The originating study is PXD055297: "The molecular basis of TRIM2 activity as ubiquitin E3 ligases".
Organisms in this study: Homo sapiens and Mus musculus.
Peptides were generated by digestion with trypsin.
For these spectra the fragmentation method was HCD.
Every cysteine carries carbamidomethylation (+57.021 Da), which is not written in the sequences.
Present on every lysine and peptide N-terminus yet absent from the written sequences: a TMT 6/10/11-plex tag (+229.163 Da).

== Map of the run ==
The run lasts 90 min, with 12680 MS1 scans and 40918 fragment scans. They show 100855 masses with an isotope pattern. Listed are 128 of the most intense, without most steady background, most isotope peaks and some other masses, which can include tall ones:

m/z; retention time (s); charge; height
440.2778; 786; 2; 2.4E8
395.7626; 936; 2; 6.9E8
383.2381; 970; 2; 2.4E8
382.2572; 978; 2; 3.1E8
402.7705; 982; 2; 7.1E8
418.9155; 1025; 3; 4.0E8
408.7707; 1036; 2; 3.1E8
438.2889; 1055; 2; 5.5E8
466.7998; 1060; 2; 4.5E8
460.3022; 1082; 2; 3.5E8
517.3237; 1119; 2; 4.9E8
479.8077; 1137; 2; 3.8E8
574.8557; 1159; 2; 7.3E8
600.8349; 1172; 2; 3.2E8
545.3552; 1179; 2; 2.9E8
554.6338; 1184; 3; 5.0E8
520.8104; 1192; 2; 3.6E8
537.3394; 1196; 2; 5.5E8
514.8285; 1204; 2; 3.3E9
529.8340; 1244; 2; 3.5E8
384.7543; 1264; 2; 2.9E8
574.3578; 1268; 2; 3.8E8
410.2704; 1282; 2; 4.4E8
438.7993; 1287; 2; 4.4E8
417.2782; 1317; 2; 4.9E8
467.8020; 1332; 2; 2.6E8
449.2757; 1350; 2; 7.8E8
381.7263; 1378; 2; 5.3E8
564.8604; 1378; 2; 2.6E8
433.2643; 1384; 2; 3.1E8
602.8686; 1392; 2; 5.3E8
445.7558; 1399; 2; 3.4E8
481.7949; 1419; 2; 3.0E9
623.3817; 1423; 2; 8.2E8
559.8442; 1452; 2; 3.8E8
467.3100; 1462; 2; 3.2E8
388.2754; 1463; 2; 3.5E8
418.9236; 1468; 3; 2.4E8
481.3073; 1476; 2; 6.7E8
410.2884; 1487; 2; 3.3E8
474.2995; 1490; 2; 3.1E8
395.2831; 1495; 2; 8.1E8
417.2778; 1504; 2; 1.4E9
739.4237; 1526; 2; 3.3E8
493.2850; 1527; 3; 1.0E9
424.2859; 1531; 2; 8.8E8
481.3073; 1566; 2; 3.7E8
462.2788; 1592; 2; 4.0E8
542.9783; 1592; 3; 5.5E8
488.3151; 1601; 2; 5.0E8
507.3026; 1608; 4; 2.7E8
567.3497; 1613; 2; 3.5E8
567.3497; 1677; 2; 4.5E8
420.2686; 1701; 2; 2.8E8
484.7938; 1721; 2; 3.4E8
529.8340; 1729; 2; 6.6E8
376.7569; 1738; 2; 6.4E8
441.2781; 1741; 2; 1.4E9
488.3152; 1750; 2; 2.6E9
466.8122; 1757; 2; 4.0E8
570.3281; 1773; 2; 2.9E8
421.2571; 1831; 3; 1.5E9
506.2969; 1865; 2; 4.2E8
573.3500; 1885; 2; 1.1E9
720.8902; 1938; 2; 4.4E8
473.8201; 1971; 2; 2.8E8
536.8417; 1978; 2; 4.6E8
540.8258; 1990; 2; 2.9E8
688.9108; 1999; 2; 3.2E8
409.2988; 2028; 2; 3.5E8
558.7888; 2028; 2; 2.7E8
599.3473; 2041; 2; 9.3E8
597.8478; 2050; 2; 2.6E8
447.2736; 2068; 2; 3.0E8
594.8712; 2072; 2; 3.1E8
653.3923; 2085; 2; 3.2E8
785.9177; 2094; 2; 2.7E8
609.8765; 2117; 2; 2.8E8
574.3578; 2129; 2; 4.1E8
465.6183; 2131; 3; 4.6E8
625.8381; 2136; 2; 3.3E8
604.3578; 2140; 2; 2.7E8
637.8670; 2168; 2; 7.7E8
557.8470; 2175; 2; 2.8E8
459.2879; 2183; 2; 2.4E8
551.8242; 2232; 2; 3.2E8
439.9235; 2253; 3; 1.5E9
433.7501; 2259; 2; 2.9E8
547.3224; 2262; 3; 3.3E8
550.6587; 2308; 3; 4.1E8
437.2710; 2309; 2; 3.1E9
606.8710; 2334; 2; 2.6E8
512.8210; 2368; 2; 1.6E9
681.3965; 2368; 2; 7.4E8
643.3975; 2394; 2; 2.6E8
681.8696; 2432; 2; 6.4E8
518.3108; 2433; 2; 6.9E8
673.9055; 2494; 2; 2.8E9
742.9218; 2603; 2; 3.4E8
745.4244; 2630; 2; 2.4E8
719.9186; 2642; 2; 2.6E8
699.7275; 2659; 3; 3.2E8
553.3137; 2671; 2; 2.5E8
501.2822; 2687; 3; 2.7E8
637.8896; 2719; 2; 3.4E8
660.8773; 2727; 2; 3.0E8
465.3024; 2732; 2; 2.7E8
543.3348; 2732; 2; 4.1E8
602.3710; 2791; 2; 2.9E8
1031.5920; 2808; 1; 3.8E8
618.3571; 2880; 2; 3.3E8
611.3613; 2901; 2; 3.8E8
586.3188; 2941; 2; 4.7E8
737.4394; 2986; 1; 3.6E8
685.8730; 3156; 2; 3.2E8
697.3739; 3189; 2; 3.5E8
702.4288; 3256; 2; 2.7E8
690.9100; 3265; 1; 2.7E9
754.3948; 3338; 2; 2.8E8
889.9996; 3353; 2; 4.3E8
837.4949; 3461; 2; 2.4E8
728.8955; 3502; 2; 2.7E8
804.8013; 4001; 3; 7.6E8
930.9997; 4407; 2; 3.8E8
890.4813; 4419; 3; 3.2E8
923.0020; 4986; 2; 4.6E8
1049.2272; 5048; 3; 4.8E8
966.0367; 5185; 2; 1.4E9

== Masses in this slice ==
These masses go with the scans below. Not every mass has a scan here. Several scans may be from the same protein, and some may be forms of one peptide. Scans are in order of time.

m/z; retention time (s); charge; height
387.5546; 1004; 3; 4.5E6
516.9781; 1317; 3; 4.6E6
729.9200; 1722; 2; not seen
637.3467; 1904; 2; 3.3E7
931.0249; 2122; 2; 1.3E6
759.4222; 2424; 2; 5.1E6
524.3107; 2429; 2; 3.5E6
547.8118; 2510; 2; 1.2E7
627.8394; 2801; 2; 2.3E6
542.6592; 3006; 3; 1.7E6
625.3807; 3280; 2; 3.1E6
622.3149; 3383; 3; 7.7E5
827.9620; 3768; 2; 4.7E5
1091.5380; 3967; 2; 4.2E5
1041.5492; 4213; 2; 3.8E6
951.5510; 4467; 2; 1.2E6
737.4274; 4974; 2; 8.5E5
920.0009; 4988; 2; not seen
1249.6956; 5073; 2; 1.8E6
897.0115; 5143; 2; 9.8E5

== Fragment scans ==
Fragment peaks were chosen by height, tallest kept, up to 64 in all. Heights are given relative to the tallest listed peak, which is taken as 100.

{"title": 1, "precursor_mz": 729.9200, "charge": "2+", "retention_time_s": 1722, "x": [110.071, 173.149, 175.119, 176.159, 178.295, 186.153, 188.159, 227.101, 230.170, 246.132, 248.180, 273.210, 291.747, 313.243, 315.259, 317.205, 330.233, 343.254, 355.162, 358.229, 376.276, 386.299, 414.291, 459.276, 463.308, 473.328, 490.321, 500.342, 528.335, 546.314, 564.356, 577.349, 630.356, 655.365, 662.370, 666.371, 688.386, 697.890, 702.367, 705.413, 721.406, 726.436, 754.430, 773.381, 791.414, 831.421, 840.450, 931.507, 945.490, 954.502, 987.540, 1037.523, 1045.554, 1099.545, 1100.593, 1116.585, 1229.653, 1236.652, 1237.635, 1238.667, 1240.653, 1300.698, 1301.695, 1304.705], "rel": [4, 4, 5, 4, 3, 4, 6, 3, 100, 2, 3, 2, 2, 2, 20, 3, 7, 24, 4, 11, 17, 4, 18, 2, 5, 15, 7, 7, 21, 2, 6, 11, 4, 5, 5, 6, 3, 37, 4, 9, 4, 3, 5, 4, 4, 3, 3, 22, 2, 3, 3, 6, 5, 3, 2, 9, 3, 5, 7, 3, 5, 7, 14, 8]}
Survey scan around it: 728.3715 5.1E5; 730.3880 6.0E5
Top candidate: IANPEQSNK (99%)
From: Attractin-like protein 1 (Atrnl1, Q6A051)
Matched peaks: {"230.170": "intact tag", "343.254": "b1", "931.507": "y6", "528.335": "b3", "315.259": "a1", "414.291": "b2", "376.276": "y1", "577.349": "y3", "705.413": "y4", "1116.585": "y8", "490.321": "y2", "500.342": "a3", "754.430": "b5", "1045.554": "y7", "386.299": "a2", "721.406": "precursor-NH3++", "355.162": "int PEQ", "726.436": "a5", "688.386": "y4-NH3"}

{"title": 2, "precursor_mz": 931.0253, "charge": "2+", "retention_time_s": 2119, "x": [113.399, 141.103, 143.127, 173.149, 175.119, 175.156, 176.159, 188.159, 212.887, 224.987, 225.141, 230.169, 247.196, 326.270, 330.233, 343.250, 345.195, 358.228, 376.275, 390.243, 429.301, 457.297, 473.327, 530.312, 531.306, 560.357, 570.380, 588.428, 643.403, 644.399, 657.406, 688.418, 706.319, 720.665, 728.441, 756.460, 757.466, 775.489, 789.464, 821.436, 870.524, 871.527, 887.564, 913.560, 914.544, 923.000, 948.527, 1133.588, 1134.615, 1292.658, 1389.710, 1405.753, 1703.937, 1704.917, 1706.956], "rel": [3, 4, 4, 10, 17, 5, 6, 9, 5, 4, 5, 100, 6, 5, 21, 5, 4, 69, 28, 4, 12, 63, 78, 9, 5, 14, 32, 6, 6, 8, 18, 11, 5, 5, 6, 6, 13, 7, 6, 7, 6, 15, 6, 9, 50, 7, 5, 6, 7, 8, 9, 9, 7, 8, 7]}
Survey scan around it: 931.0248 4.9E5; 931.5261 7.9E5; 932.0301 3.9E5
Top candidate: QVISAGEGTTQSPK (99%)
From: YEATS domain-containing protein 2 (Yeats2, Q3TUF7)
Matched peaks: {"230.169": "intact tag", "473.327": "y2", "358.228": "b1", "457.297": "b2", "570.380": "b3", "376.275": "y1", "330.233": "a1", "657.406": "b4", "560.357": "y3", "429.301": "a2", "688.418": "y4", "1133.588": "y9", "728.441": "b5", "789.464": "y5"}

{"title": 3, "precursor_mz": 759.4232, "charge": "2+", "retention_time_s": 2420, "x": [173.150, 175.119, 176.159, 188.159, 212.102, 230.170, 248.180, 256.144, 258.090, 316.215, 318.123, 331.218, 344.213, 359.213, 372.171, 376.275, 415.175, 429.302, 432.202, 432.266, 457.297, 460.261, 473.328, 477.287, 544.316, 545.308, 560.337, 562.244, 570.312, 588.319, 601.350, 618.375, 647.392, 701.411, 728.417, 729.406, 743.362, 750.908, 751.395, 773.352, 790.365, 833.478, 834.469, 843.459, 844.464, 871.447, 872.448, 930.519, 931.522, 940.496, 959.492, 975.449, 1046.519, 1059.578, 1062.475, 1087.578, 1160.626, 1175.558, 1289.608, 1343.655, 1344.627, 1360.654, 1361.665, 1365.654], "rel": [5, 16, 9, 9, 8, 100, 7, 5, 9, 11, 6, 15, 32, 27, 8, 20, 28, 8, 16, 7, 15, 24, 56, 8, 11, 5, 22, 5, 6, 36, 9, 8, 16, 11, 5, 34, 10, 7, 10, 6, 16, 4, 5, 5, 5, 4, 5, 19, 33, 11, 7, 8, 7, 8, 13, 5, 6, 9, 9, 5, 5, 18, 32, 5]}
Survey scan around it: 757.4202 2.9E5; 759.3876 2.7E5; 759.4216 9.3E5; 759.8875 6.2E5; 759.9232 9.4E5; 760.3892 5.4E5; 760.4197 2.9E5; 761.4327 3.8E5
Top candidate: ETQPWSSPK (99%)
From: Neurofibromin (Nf1, Q04690)
Matched peaks: {"230.170": "intact tag", "473.328": "y2", "588.319": "b3", "359.213": "b1", "460.261": "b2", "376.275": "y1", "930.519": "y6", "647.392": "y4", "331.218": "a1", "432.266": "a2", "750.908": "precursor-NH3++", "570.312": "b3-H2O", "872.448": "b5 iso1", "844.464": "a5 iso1", "843.459": "a5", "833.478": "y5", "871.447": "b5"}

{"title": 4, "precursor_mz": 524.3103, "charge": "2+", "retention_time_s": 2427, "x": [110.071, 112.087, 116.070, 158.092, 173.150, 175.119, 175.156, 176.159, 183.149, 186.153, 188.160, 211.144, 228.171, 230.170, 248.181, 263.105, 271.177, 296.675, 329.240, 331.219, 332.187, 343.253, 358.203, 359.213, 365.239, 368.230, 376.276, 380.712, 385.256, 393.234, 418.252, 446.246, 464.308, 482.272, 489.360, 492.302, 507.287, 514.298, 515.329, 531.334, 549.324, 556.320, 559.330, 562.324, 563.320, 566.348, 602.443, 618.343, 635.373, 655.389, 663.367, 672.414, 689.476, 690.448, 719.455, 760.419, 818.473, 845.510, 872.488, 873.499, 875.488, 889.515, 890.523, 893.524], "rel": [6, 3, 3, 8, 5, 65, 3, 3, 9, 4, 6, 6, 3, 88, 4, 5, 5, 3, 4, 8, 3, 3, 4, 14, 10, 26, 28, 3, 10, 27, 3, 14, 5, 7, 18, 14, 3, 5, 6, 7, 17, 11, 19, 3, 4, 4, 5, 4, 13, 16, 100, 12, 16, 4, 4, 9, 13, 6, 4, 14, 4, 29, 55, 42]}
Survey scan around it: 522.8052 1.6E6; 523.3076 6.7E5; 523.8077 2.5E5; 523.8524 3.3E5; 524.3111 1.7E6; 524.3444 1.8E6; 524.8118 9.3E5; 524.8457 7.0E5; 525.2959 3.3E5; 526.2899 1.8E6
Top candidate: YVGNPLR (99%)
From: Attractin-like protein 1 (Atrnl1, Q6A051)
Matched peaks: {"663.367": "b4", "230.170": "intact tag", "175.119": "y1", "393.234": "b1", "368.230": "y3-NH3", "549.324": "b3", "655.389": "y6", "492.302": "b2", "873.499": "b6", "635.373": "a4", "556.320": "y5", "385.256": "y3", "365.239": "a1", "760.419": "b5", "158.092": "y1-NH3", "482.272": "y4-NH3", "845.510": "a6", "464.308": "a2", "271.177": "y2-NH3", "112.087": "R-NH3 immonium"}

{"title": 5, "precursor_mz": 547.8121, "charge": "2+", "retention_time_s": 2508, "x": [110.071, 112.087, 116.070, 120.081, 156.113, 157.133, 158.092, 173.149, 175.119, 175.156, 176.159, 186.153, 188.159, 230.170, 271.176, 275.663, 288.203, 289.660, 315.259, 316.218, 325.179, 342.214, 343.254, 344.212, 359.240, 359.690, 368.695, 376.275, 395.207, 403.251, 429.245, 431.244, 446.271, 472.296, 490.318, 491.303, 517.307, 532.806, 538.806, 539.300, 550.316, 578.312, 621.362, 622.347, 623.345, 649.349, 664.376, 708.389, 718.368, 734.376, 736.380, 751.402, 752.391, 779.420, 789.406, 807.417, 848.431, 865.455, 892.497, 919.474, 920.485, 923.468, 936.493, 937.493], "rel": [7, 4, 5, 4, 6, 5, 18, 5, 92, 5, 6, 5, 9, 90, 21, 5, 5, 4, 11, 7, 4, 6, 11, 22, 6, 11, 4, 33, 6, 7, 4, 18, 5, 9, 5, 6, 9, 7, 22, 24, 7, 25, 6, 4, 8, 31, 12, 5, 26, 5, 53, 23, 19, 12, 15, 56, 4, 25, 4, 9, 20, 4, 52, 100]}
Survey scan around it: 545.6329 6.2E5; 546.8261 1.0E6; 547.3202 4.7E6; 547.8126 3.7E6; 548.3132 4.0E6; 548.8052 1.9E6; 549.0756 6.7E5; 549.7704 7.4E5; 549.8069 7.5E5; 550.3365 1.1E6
Top candidate: NSFASALR (99%)
From: CCR4-NOT transcription complex subunit 1 (Cnot1, Q6ZQ08)
Matched peaks: {"175.119": "y1", "230.170": "intact tag", "807.417": "b6", "736.380": "b5", "649.349": "b4", "718.368": "b5-H2O", "578.312": "b3", "539.300": "precursor-NH3++", "751.402": "y7", "538.806": "precursor-H2O++", "344.212": "b1", "271.176": "y2-NH3", "431.244": "b2", "158.092": "y1-NH3", "789.406": "b6-H2O", "779.420": "a6", "664.376": "y6", "517.307": "y5", "316.218": "a1", "403.251": "a2", "550.316": "a3", "342.214": "y3-NH3", "359.240": "y3", "446.271": "y4", "288.203": "y2", "708.389": "a5", "734.376": "y7-NH3", "120.081": "F immonium", "112.087": "R-NH3 immonium", "429.245": "y4-NH3"}

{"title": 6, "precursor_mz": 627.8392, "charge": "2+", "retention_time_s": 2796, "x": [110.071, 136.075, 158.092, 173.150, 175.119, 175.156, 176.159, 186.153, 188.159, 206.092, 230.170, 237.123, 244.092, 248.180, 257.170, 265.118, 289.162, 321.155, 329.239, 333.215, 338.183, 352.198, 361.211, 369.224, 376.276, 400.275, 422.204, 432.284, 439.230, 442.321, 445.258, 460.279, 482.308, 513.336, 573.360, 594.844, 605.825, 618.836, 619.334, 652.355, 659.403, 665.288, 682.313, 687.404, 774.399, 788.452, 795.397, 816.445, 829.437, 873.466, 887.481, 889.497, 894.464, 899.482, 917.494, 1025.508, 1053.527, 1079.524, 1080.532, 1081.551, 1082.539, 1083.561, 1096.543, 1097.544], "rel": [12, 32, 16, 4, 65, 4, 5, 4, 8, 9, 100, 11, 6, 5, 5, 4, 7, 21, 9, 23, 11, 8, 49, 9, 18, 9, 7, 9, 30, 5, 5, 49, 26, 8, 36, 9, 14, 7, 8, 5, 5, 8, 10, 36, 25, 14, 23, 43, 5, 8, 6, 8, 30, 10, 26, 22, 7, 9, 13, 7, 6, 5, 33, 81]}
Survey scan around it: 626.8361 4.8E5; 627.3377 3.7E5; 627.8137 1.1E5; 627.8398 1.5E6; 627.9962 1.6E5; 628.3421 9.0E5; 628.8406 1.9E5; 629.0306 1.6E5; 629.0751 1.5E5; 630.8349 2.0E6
Top candidate: MVLNETYR (99%)
From: CCR4-NOT transcription complex subunit 1 (Cnot1, Q6ZQ08)
Matched peaks: {"230.170": "intact tag", "175.119": "y1", "361.211": "b1", "460.279": "b2", "816.445": "b5", "573.360": "b3", "687.404": "b4", "136.075": "Y immonium", "894.464": "y7", "439.230": "y3", "917.494": "b6", "795.397": "y6", "333.215": "a1", "321.155": "y2-NH3", "158.092": "y1-NH3", "788.452": "a5", "338.183": "y2", "237.123": "int TY-CO", "682.313": "y5", "899.482": "b6-H2O", "432.284": "a2", "619.334": "precursor-H2O++ iso1", "665.288": "y5-NH3", "889.497": "a6", "422.204": "y3-NH3", "618.836": "precursor-H2O++", "244.092": "int NE", "265.118": "int TY"}

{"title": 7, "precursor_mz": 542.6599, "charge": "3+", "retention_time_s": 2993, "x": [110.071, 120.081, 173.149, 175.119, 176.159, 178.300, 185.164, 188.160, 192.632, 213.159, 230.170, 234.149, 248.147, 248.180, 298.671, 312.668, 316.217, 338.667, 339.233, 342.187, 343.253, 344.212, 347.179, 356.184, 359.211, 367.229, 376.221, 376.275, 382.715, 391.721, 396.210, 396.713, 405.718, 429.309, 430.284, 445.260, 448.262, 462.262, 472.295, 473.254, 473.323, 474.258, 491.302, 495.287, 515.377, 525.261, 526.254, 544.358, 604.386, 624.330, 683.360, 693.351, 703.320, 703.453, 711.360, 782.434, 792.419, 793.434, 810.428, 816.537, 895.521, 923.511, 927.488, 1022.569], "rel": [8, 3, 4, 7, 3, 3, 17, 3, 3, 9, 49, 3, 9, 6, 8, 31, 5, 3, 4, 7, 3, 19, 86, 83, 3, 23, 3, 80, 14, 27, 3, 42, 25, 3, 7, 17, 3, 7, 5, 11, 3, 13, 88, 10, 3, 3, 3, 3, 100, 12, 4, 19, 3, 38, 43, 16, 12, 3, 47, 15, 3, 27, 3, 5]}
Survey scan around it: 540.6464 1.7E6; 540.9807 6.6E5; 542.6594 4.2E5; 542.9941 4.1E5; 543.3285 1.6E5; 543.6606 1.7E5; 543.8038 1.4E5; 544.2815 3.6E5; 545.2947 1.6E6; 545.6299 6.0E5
Top candidate: HQESVLVLDK (99%)
From: Exostosin-2 (Ext2, P70428)
Matched peaks: {"604.386": "y3", "491.302": "y2", "347.179": "b4-H2O++", "356.184": "b4++", "376.275": "y1", "230.170": "intact tag", "810.428": "b5", "711.360": "b4", "396.713": "b5-H2O++", "703.453": "y4", "312.668": "b3++", "923.511": "b6", "405.718": "b5++", "367.229": "b1", "693.351": "b4-H2O", "185.164": "int VL-CO", "782.434": "a5", "816.537": "y5", "624.330": "b3", "792.419": "b5-H2O", "495.287": "b2", "248.147": "b2++", "213.159": "int VL", "110.071": "H immonium", "462.262": "b6++", "339.233": "a1", "895.521": "a6"}

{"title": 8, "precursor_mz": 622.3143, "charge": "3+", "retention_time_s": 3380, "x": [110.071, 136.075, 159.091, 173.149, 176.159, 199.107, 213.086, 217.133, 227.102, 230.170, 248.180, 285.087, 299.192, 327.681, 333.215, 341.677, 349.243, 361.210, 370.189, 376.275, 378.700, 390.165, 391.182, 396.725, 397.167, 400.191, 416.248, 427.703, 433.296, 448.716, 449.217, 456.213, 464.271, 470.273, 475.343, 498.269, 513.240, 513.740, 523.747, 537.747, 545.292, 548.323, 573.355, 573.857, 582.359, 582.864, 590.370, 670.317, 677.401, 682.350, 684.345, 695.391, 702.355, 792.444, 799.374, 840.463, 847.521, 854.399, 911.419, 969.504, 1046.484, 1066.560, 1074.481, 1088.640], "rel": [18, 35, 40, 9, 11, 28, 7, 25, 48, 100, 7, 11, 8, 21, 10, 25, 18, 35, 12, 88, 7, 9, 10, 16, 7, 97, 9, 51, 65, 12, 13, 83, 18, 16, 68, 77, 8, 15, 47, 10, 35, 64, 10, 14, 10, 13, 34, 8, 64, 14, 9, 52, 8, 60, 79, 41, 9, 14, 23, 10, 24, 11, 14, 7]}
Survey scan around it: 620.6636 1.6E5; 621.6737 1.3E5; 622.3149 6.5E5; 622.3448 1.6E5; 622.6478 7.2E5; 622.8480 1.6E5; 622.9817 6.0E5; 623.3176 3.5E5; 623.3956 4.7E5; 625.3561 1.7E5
Top candidate: MHWDPEYSDVK (99%)
From: CCR4-NOT transcription complex subunit 6-like (Cnot6l, Q8VEG6) (or a close relative)
Matched peaks: {"230.170": "intact tag", "400.191": "b4++", "376.275": "y1", "799.374": "b4", "498.269": "b2", "475.343": "y2", "677.401": "y4", "227.102": "int PE", "840.463": "y5", "159.091": "W immonium", "361.210": "b1", "136.075": "Y immonium", "590.370": "y3", "199.107": "int PE-CO", "110.071": "H immonium", "470.273": "a2", "449.217": "b5++ iso1", "448.716": "b5++", "1066.560": "y7", "333.215": "a1", "391.182": "b4-H2O++", "969.504": "y6", "390.165": "int PEY", "684.345": "b3", "513.240": "b6++", "213.086": "int DP"}

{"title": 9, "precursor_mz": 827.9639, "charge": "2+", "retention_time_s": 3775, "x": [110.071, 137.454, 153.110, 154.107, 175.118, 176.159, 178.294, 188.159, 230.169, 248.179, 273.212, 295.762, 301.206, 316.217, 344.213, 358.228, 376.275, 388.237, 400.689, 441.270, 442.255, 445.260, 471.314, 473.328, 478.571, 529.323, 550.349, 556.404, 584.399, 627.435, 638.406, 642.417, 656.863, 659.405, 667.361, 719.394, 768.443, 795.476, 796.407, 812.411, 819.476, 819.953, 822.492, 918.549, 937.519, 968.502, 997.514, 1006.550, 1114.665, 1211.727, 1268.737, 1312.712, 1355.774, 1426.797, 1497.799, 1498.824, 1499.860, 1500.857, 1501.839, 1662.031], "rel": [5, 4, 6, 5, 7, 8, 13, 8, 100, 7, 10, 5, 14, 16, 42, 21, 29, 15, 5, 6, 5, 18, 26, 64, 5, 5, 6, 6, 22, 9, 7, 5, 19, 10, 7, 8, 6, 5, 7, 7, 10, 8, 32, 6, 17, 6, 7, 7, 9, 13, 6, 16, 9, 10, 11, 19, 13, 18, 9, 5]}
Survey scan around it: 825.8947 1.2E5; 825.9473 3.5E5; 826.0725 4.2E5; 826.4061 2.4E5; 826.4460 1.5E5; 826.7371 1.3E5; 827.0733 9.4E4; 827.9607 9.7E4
Top candidate: NPPEESLWPK (99%)
From: Exostosin-2 (Ext2, P70428)
Matched peaks: {"230.169": "intact tag", "473.328": "y2", "344.213": "b1", "376.275": "y1", "316.217": "a1", "659.405": "y3", "796.407": "b5", "667.361": "b4", "441.270": "b2"}

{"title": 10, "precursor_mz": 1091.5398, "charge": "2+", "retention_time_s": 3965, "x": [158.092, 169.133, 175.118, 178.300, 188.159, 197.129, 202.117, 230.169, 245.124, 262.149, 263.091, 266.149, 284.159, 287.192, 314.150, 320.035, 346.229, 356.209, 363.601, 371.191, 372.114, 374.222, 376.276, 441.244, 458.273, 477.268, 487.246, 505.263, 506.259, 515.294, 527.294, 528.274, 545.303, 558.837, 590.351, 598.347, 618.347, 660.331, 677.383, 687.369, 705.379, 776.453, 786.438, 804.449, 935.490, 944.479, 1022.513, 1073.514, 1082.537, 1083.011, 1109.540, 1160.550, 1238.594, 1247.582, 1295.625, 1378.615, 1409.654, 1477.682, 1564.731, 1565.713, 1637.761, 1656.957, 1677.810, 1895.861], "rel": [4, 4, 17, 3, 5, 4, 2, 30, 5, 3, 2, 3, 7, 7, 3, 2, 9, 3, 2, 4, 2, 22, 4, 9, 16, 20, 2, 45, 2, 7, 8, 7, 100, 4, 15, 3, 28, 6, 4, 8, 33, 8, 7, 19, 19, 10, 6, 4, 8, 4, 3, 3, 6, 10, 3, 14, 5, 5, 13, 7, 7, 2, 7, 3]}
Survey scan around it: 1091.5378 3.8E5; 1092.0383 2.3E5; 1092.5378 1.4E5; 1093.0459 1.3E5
Top candidate: GSMISVMSSEGNIDSPVSR (99%)
From: Neurofibromin (Nf1, Q04690)
Matched peaks: {"545.303": "y5", "505.263": "b3", "705.379": "b5", "230.169": "intact tag", "618.347": "b4", "374.222": "b2", "477.268": "a3", "804.449": "b6", "935.490": "b7", "175.118": "y1", "458.273": "y4", "590.351": "a4", "1378.615": "y13", "1564.731": "y15", "1247.582": "y12", "944.479": "y9", "346.229": "a2", "441.244": "y4-NH3", "687.369": "b5-H2O", "527.294": "y5-H2O", "1082.537": "precursor-H2O++", "776.453": "a6", "786.438": "b6-H2O", "284.159": "int SPV", "1677.810": "y16", "528.274": "y5-NH3", "287.192": "b1", "1637.761": "b14", "660.331": "y6", "1238.594": "b10", "1022.513": "b8", "1477.682": "y14", "1409.654": "b12", "245.124": "y2-NH3", "677.383": "a5", "371.191": "int SPVS", "169.133": "int PV-CO", "1083.011": "precursor-NH3++", "197.129": "int PV", "158.092": "y1-NH3", "1073.514": "y10", "266.149": "int SPV-H2O", "1295.625": "b11", "262.149": "y2", "1160.550": "y11", "1109.540": "b9", "356.209": "b2-H2O", "1895.861": "y18", "487.246": "b3-H2O"}

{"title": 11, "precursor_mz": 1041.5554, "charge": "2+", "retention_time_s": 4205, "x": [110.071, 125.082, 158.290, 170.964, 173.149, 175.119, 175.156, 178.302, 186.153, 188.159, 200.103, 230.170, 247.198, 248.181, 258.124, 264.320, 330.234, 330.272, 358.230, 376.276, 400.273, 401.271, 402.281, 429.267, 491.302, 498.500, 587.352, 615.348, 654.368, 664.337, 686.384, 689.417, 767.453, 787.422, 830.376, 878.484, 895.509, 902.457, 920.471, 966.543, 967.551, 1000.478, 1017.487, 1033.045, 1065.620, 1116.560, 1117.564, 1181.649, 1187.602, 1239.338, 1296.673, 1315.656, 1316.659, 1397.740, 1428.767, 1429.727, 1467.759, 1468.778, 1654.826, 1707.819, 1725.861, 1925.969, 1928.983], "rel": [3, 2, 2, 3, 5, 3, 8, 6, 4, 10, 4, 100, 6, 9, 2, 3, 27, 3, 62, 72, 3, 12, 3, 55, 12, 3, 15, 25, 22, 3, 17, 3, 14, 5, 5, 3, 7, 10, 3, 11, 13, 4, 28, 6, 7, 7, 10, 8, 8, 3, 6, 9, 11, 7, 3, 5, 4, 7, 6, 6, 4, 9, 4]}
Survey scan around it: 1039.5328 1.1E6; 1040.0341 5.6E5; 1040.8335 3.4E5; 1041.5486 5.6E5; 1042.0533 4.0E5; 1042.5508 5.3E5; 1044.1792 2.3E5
Top candidate: QAWATDDVAQIYDK (90%)
From: CCR4-NOT transcription complex subunit 1 (Cnot1, Q6ZQ08)
Matched peaks: {"230.170": "intact tag", "376.276": "y1", "358.230": "b1", "429.267": "b2", "1017.487": "b7", "330.234": "a1", "615.348": "b3", "654.368": "y3", "686.384": "b4", "587.352": "a3", "767.453": "y4", "967.551": "y6 iso1", "491.302": "y2", "401.271": "a2", "966.543": "y6", "1316.659": "b10 iso1", "902.457": "b6", "1315.656": "b10", "1187.602": "b9", "895.509": "y5", "1065.620": "y7", "1116.560": "b8", "1033.045": "precursor-NH3++", "787.422": "b5", "200.103": "int AQ", "1467.759": "y11", "878.484": "y5-NH3", "258.124": "int AW"}

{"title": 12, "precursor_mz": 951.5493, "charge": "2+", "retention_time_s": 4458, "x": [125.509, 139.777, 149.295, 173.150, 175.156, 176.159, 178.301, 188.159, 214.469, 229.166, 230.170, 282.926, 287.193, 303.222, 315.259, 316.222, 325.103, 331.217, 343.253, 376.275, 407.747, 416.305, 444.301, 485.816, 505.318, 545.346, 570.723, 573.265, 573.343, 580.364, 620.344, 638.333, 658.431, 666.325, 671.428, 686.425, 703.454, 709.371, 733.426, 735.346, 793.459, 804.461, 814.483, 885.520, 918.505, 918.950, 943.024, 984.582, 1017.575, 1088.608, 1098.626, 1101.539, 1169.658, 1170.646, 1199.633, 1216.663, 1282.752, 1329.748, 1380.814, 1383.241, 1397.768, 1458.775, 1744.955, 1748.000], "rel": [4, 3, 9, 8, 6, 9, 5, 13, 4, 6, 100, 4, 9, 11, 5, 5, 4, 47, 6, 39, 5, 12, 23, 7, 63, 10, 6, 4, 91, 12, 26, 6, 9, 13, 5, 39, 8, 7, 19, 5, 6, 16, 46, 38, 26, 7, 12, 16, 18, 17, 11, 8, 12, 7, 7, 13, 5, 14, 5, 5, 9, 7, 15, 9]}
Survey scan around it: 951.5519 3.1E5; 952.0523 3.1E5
Top candidate: TIEIQAVNALDEK (99%)
From: Leucine zipper transcription factor-like protein 1 (Lztfl1, Q9JHQ5)
Matched peaks: {"230.170": "intact tag", "573.343": "b3", "505.318": "y2", "331.217": "b1", "814.483": "b5", "376.275": "y1", "686.425": "b4", "885.520": "b6", "620.344": "y3", "918.505": "y6", "444.301": "b2", "733.426": "y4", "1017.575": "y7", "1088.608": "y8", "984.582": "b7", "804.461": "y5", "1329.748": "y10", "1216.663": "y9", "416.305": "a2", "943.024": "precursor-NH3++", "1169.658": "b9", "1098.626": "b8", "303.222": "a1", "545.346": "a3", "1397.768": "b11", "658.431": "a4", "1458.775": "y11", "1199.633": "y9-NH3", "1282.752": "b10"}

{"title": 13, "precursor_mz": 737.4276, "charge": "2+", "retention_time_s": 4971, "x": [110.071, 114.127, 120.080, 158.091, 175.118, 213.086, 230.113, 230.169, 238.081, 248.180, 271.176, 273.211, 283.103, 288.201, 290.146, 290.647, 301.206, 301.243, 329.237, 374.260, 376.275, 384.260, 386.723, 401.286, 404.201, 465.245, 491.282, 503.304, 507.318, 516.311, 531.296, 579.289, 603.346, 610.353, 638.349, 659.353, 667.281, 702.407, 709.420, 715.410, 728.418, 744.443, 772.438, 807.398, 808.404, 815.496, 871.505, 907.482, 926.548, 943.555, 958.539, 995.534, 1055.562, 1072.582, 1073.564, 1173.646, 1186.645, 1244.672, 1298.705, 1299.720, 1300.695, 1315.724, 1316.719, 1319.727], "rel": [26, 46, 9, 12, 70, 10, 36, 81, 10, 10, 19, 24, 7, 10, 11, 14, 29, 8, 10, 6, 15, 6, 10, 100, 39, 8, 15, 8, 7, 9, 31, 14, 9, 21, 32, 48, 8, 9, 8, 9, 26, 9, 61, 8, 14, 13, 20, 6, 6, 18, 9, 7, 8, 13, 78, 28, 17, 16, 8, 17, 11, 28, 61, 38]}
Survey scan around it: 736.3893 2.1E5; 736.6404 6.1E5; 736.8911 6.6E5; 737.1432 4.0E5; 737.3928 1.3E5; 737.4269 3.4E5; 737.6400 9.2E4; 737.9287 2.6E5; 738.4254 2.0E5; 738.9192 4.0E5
Top candidate: ATEQLVSDILR (99%)
From: YEATS domain-containing protein 2 (Yeats2, Q3TUF7)
Matched peaks: {"401.286": "y3", "230.169": "intact tag", "1073.564": "b8", "175.118": "y1", "772.438": "b5", "659.353": "b4", "531.296": "b3", "301.206": "b1", "1173.646": "y10", "728.418": "precursor-H2O++", "273.211": "a1", "871.505": "b6", "271.176": "y2-NH3", "943.555": "y8", "1299.720": "b10", "1186.645": "b9", "815.496": "y7", "158.091": "y1-NH3", "288.201": "y2", "516.311": "y4", "744.443": "a5", "603.346": "y5", "702.407": "y6", "958.539": "b7", "1055.562": "b8-H2O", "503.304": "a3", "374.260": "a2", "384.260": "y3-NH3"}

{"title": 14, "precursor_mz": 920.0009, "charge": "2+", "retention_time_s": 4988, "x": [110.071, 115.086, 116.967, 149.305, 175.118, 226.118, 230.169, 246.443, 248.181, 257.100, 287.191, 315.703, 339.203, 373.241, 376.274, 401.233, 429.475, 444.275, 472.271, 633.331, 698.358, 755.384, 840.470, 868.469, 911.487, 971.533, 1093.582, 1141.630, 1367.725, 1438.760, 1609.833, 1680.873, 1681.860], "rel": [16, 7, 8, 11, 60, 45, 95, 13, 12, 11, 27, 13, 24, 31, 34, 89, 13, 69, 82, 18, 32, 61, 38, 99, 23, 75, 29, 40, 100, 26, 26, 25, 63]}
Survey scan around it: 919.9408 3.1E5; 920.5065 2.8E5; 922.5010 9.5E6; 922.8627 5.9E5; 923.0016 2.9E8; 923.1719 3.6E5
Top candidate: GNAPEGLPQLMEVVR (99%)
From: CCR4-NOT transcription complex subunit 1 (Cnot1, Q6ZQ08)
Matched peaks: {"1367.725": "y12", "868.469": "b7", "230.169": "intact tag", "401.233": "b2", "472.271": "b3", "971.533": "y8", "444.275": "a3", "755.384": "b6", "175.118": "y1", "226.118": "int PQ", "1141.630": "y10", "840.470": "a7", "698.358": "b5", "373.241": "a2", "1093.582": "b9", "287.191": "b1", "1438.760": "y13", "339.203": "int LPQ", "911.487": "precursor-NH3++", "633.331": "y5"}

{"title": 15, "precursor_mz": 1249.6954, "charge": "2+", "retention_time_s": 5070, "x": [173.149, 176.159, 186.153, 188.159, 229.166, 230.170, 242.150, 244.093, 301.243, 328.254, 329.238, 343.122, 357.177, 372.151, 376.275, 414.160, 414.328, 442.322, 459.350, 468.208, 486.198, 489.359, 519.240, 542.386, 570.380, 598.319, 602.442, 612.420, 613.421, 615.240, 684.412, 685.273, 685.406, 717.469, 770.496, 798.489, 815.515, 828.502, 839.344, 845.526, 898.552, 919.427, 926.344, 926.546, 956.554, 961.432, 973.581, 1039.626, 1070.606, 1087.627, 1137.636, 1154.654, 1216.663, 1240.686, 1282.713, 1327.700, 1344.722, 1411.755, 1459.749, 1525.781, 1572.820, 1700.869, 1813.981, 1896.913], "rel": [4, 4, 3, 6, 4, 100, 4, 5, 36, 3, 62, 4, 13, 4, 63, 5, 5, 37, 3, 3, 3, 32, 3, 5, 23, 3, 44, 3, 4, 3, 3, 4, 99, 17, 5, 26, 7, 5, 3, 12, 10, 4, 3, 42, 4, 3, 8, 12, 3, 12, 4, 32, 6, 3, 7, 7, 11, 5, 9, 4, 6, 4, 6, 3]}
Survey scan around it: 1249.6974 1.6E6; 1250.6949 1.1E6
Top candidate: VLQDLQLDQENQQDLLK (99%)
From: Leucine zipper transcription factor-like protein 1 (Lztfl1, Q9JHQ5)
Matched peaks: {"230.170": "intact tag", "685.406": "b4", "376.275": "y1", "329.238": "b1", "602.442": "y3", "926.546": "b6", "442.322": "b2", "301.243": "a1", "489.359": "y2", "1154.654": "b8", "798.489": "b5", "570.380": "b3", "717.469": "y4", "357.177": "int LQD", "1087.627": "y7", "1039.626": "b7", "845.526": "y5", "1344.722": "y9", "898.552": "a6", "1459.749": "y10", "973.581": "y6", "1282.713": "b9", "1327.700": "y9-NH3", "1813.981": "y13", "1572.820": "y11", "1216.663": "y8", "770.496": "a5", "1411.755": "b10", "828.502": "y5-NH3", "244.093": "int QD", "542.386": "a3", "414.328": "a2", "372.151": "int QEN", "956.554": "y6-NH3", "1700.869": "y12", "242.150": "int LQ", "1525.781": "b11", "1137.636": "b8-NH3", "1896.913": "b14", "1240.686": "precursor-H2O++", "1070.606": "y7-NH3"}

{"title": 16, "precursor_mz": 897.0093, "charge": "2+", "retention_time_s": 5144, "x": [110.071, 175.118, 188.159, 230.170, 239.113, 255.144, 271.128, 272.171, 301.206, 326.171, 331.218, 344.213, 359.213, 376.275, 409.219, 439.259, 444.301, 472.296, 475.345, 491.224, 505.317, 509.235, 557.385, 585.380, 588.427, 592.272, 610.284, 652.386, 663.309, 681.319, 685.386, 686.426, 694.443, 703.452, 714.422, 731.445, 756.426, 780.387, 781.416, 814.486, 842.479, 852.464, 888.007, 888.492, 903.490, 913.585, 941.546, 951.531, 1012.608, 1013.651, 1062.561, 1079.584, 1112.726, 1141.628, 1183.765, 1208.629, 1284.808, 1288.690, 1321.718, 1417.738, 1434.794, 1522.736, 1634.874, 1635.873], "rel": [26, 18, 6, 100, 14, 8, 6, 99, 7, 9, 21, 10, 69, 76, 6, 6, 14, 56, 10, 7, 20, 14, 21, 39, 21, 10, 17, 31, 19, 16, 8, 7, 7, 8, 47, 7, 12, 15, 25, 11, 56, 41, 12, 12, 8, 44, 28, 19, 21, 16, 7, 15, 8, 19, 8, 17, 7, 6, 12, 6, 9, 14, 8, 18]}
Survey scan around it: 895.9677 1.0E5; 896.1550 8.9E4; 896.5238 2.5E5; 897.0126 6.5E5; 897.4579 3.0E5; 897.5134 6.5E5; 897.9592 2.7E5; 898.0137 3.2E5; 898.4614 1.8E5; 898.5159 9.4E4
Top candidate: ELLEQVAEFEK (99%)
From: Leucine zipper transcription factor-like protein 1 (Lztfl1, Q9JHQ5)
Matched peaks: {"230.170": "intact tag", "376.275": "y1", "359.213": "b1", "842.479": "b5", "472.296": "b2", "714.422": "b4", "852.464": "y5", "585.380": "b3", "652.386": "y3", "941.546": "b6", "331.218": "a1", "557.385": "a3", "505.317": "y2", "951.531": "y6", "1141.628": "b8", "1208.629": "y8", "1079.584": "y7", "444.301": "a2", "888.492": "precursor-NH3++", "888.007": "precursor-H2O++", "1321.718": "y9", "814.486": "a5", "1434.794": "y10", "686.426": "a4", "1062.561": "y7-NH3", "1417.738": "b10", "1288.690": "b9"}
Probably co-isolated: GGPPFAFVEFEDPR, charge 2, m/z 897.46; its peaks: y1 175.118, y2 272.171, b2 344.213, y5 663.309, b5 685.386, b6 756.426, b7 903.490, b12 1522.736

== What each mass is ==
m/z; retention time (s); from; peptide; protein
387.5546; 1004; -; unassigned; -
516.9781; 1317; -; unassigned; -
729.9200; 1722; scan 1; IANPEQSNK; Atrnl1
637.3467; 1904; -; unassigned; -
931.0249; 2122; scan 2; QVISAGEGTTQSPK; Yeats2
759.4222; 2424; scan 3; ETQPWSSPK; Nf1
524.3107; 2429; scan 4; YVGNPLR; Atrnl1
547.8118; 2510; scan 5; NSFASALR; Cnot1
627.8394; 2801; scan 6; MVLNETYR; Cnot1
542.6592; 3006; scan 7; HQESVLVLDK; Ext2
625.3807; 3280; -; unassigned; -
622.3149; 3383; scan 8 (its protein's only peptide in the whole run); MHWDPEYSDVK; Cnot6l (or a close relative) (rests on one peptide)
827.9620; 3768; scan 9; NPPEESLWPK; Ext2
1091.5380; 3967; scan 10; GSMISVMSSEGNIDSPVSR; Nf1
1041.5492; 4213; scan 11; QAWATDDVAQIYDK; Cnot1
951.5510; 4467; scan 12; TIEIQAVNALDEK; Lztfl1
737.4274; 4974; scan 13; ATEQLVSDILR; Yeats2
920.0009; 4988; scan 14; GNAPEGLPQLMEVVR; Cnot1
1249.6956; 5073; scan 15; VLQDLQLDQENQQDLLK; Lztfl1
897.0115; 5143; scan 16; ELLEQVAEFEK; Lztfl1

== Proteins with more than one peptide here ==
- Scans 1 and 4: 2 peptides of Attractin-like protein 1 (Atrnl1, Q6A051). These scans cover residues 1096-1102 and 1133-1141 of its 1378 residues.
- Scans 2 and 13: 2 peptides of YEATS domain-containing protein 2 (Yeats2, Q3TUF7). These scans cover residues 629-642 and 1348-1358 of its 1407 residues.
- Scans 3 and 10: 2 peptides of Neurofibromin (Nf1, Q04690). These scans cover residues 877-895 and 2492-2500 of its 2841 residues.
- Scans 5, 6, 11 and 14: 4 peptides of CCR4-NOT transcription complex subunit 1 (Cnot1, Q6ZQ08). These scans cover residues 1163-1170, 1470-1477, 1600-1613 and 1799-1813 of its 2375 residues.
- Scans 7 and 9: 2 peptides of Exostosin-2 (Ext2, P70428). These scans cover residues 276-285 and 495-504 of its 718 residues.
- Scans 12, 15 and 16: 3 peptides of Leucine zipper transcription factor-like protein 1 (Lztfl1, Q9JHQ5). These scans cover residues 109-119, 170-182 and 188-204 of its 299 residues.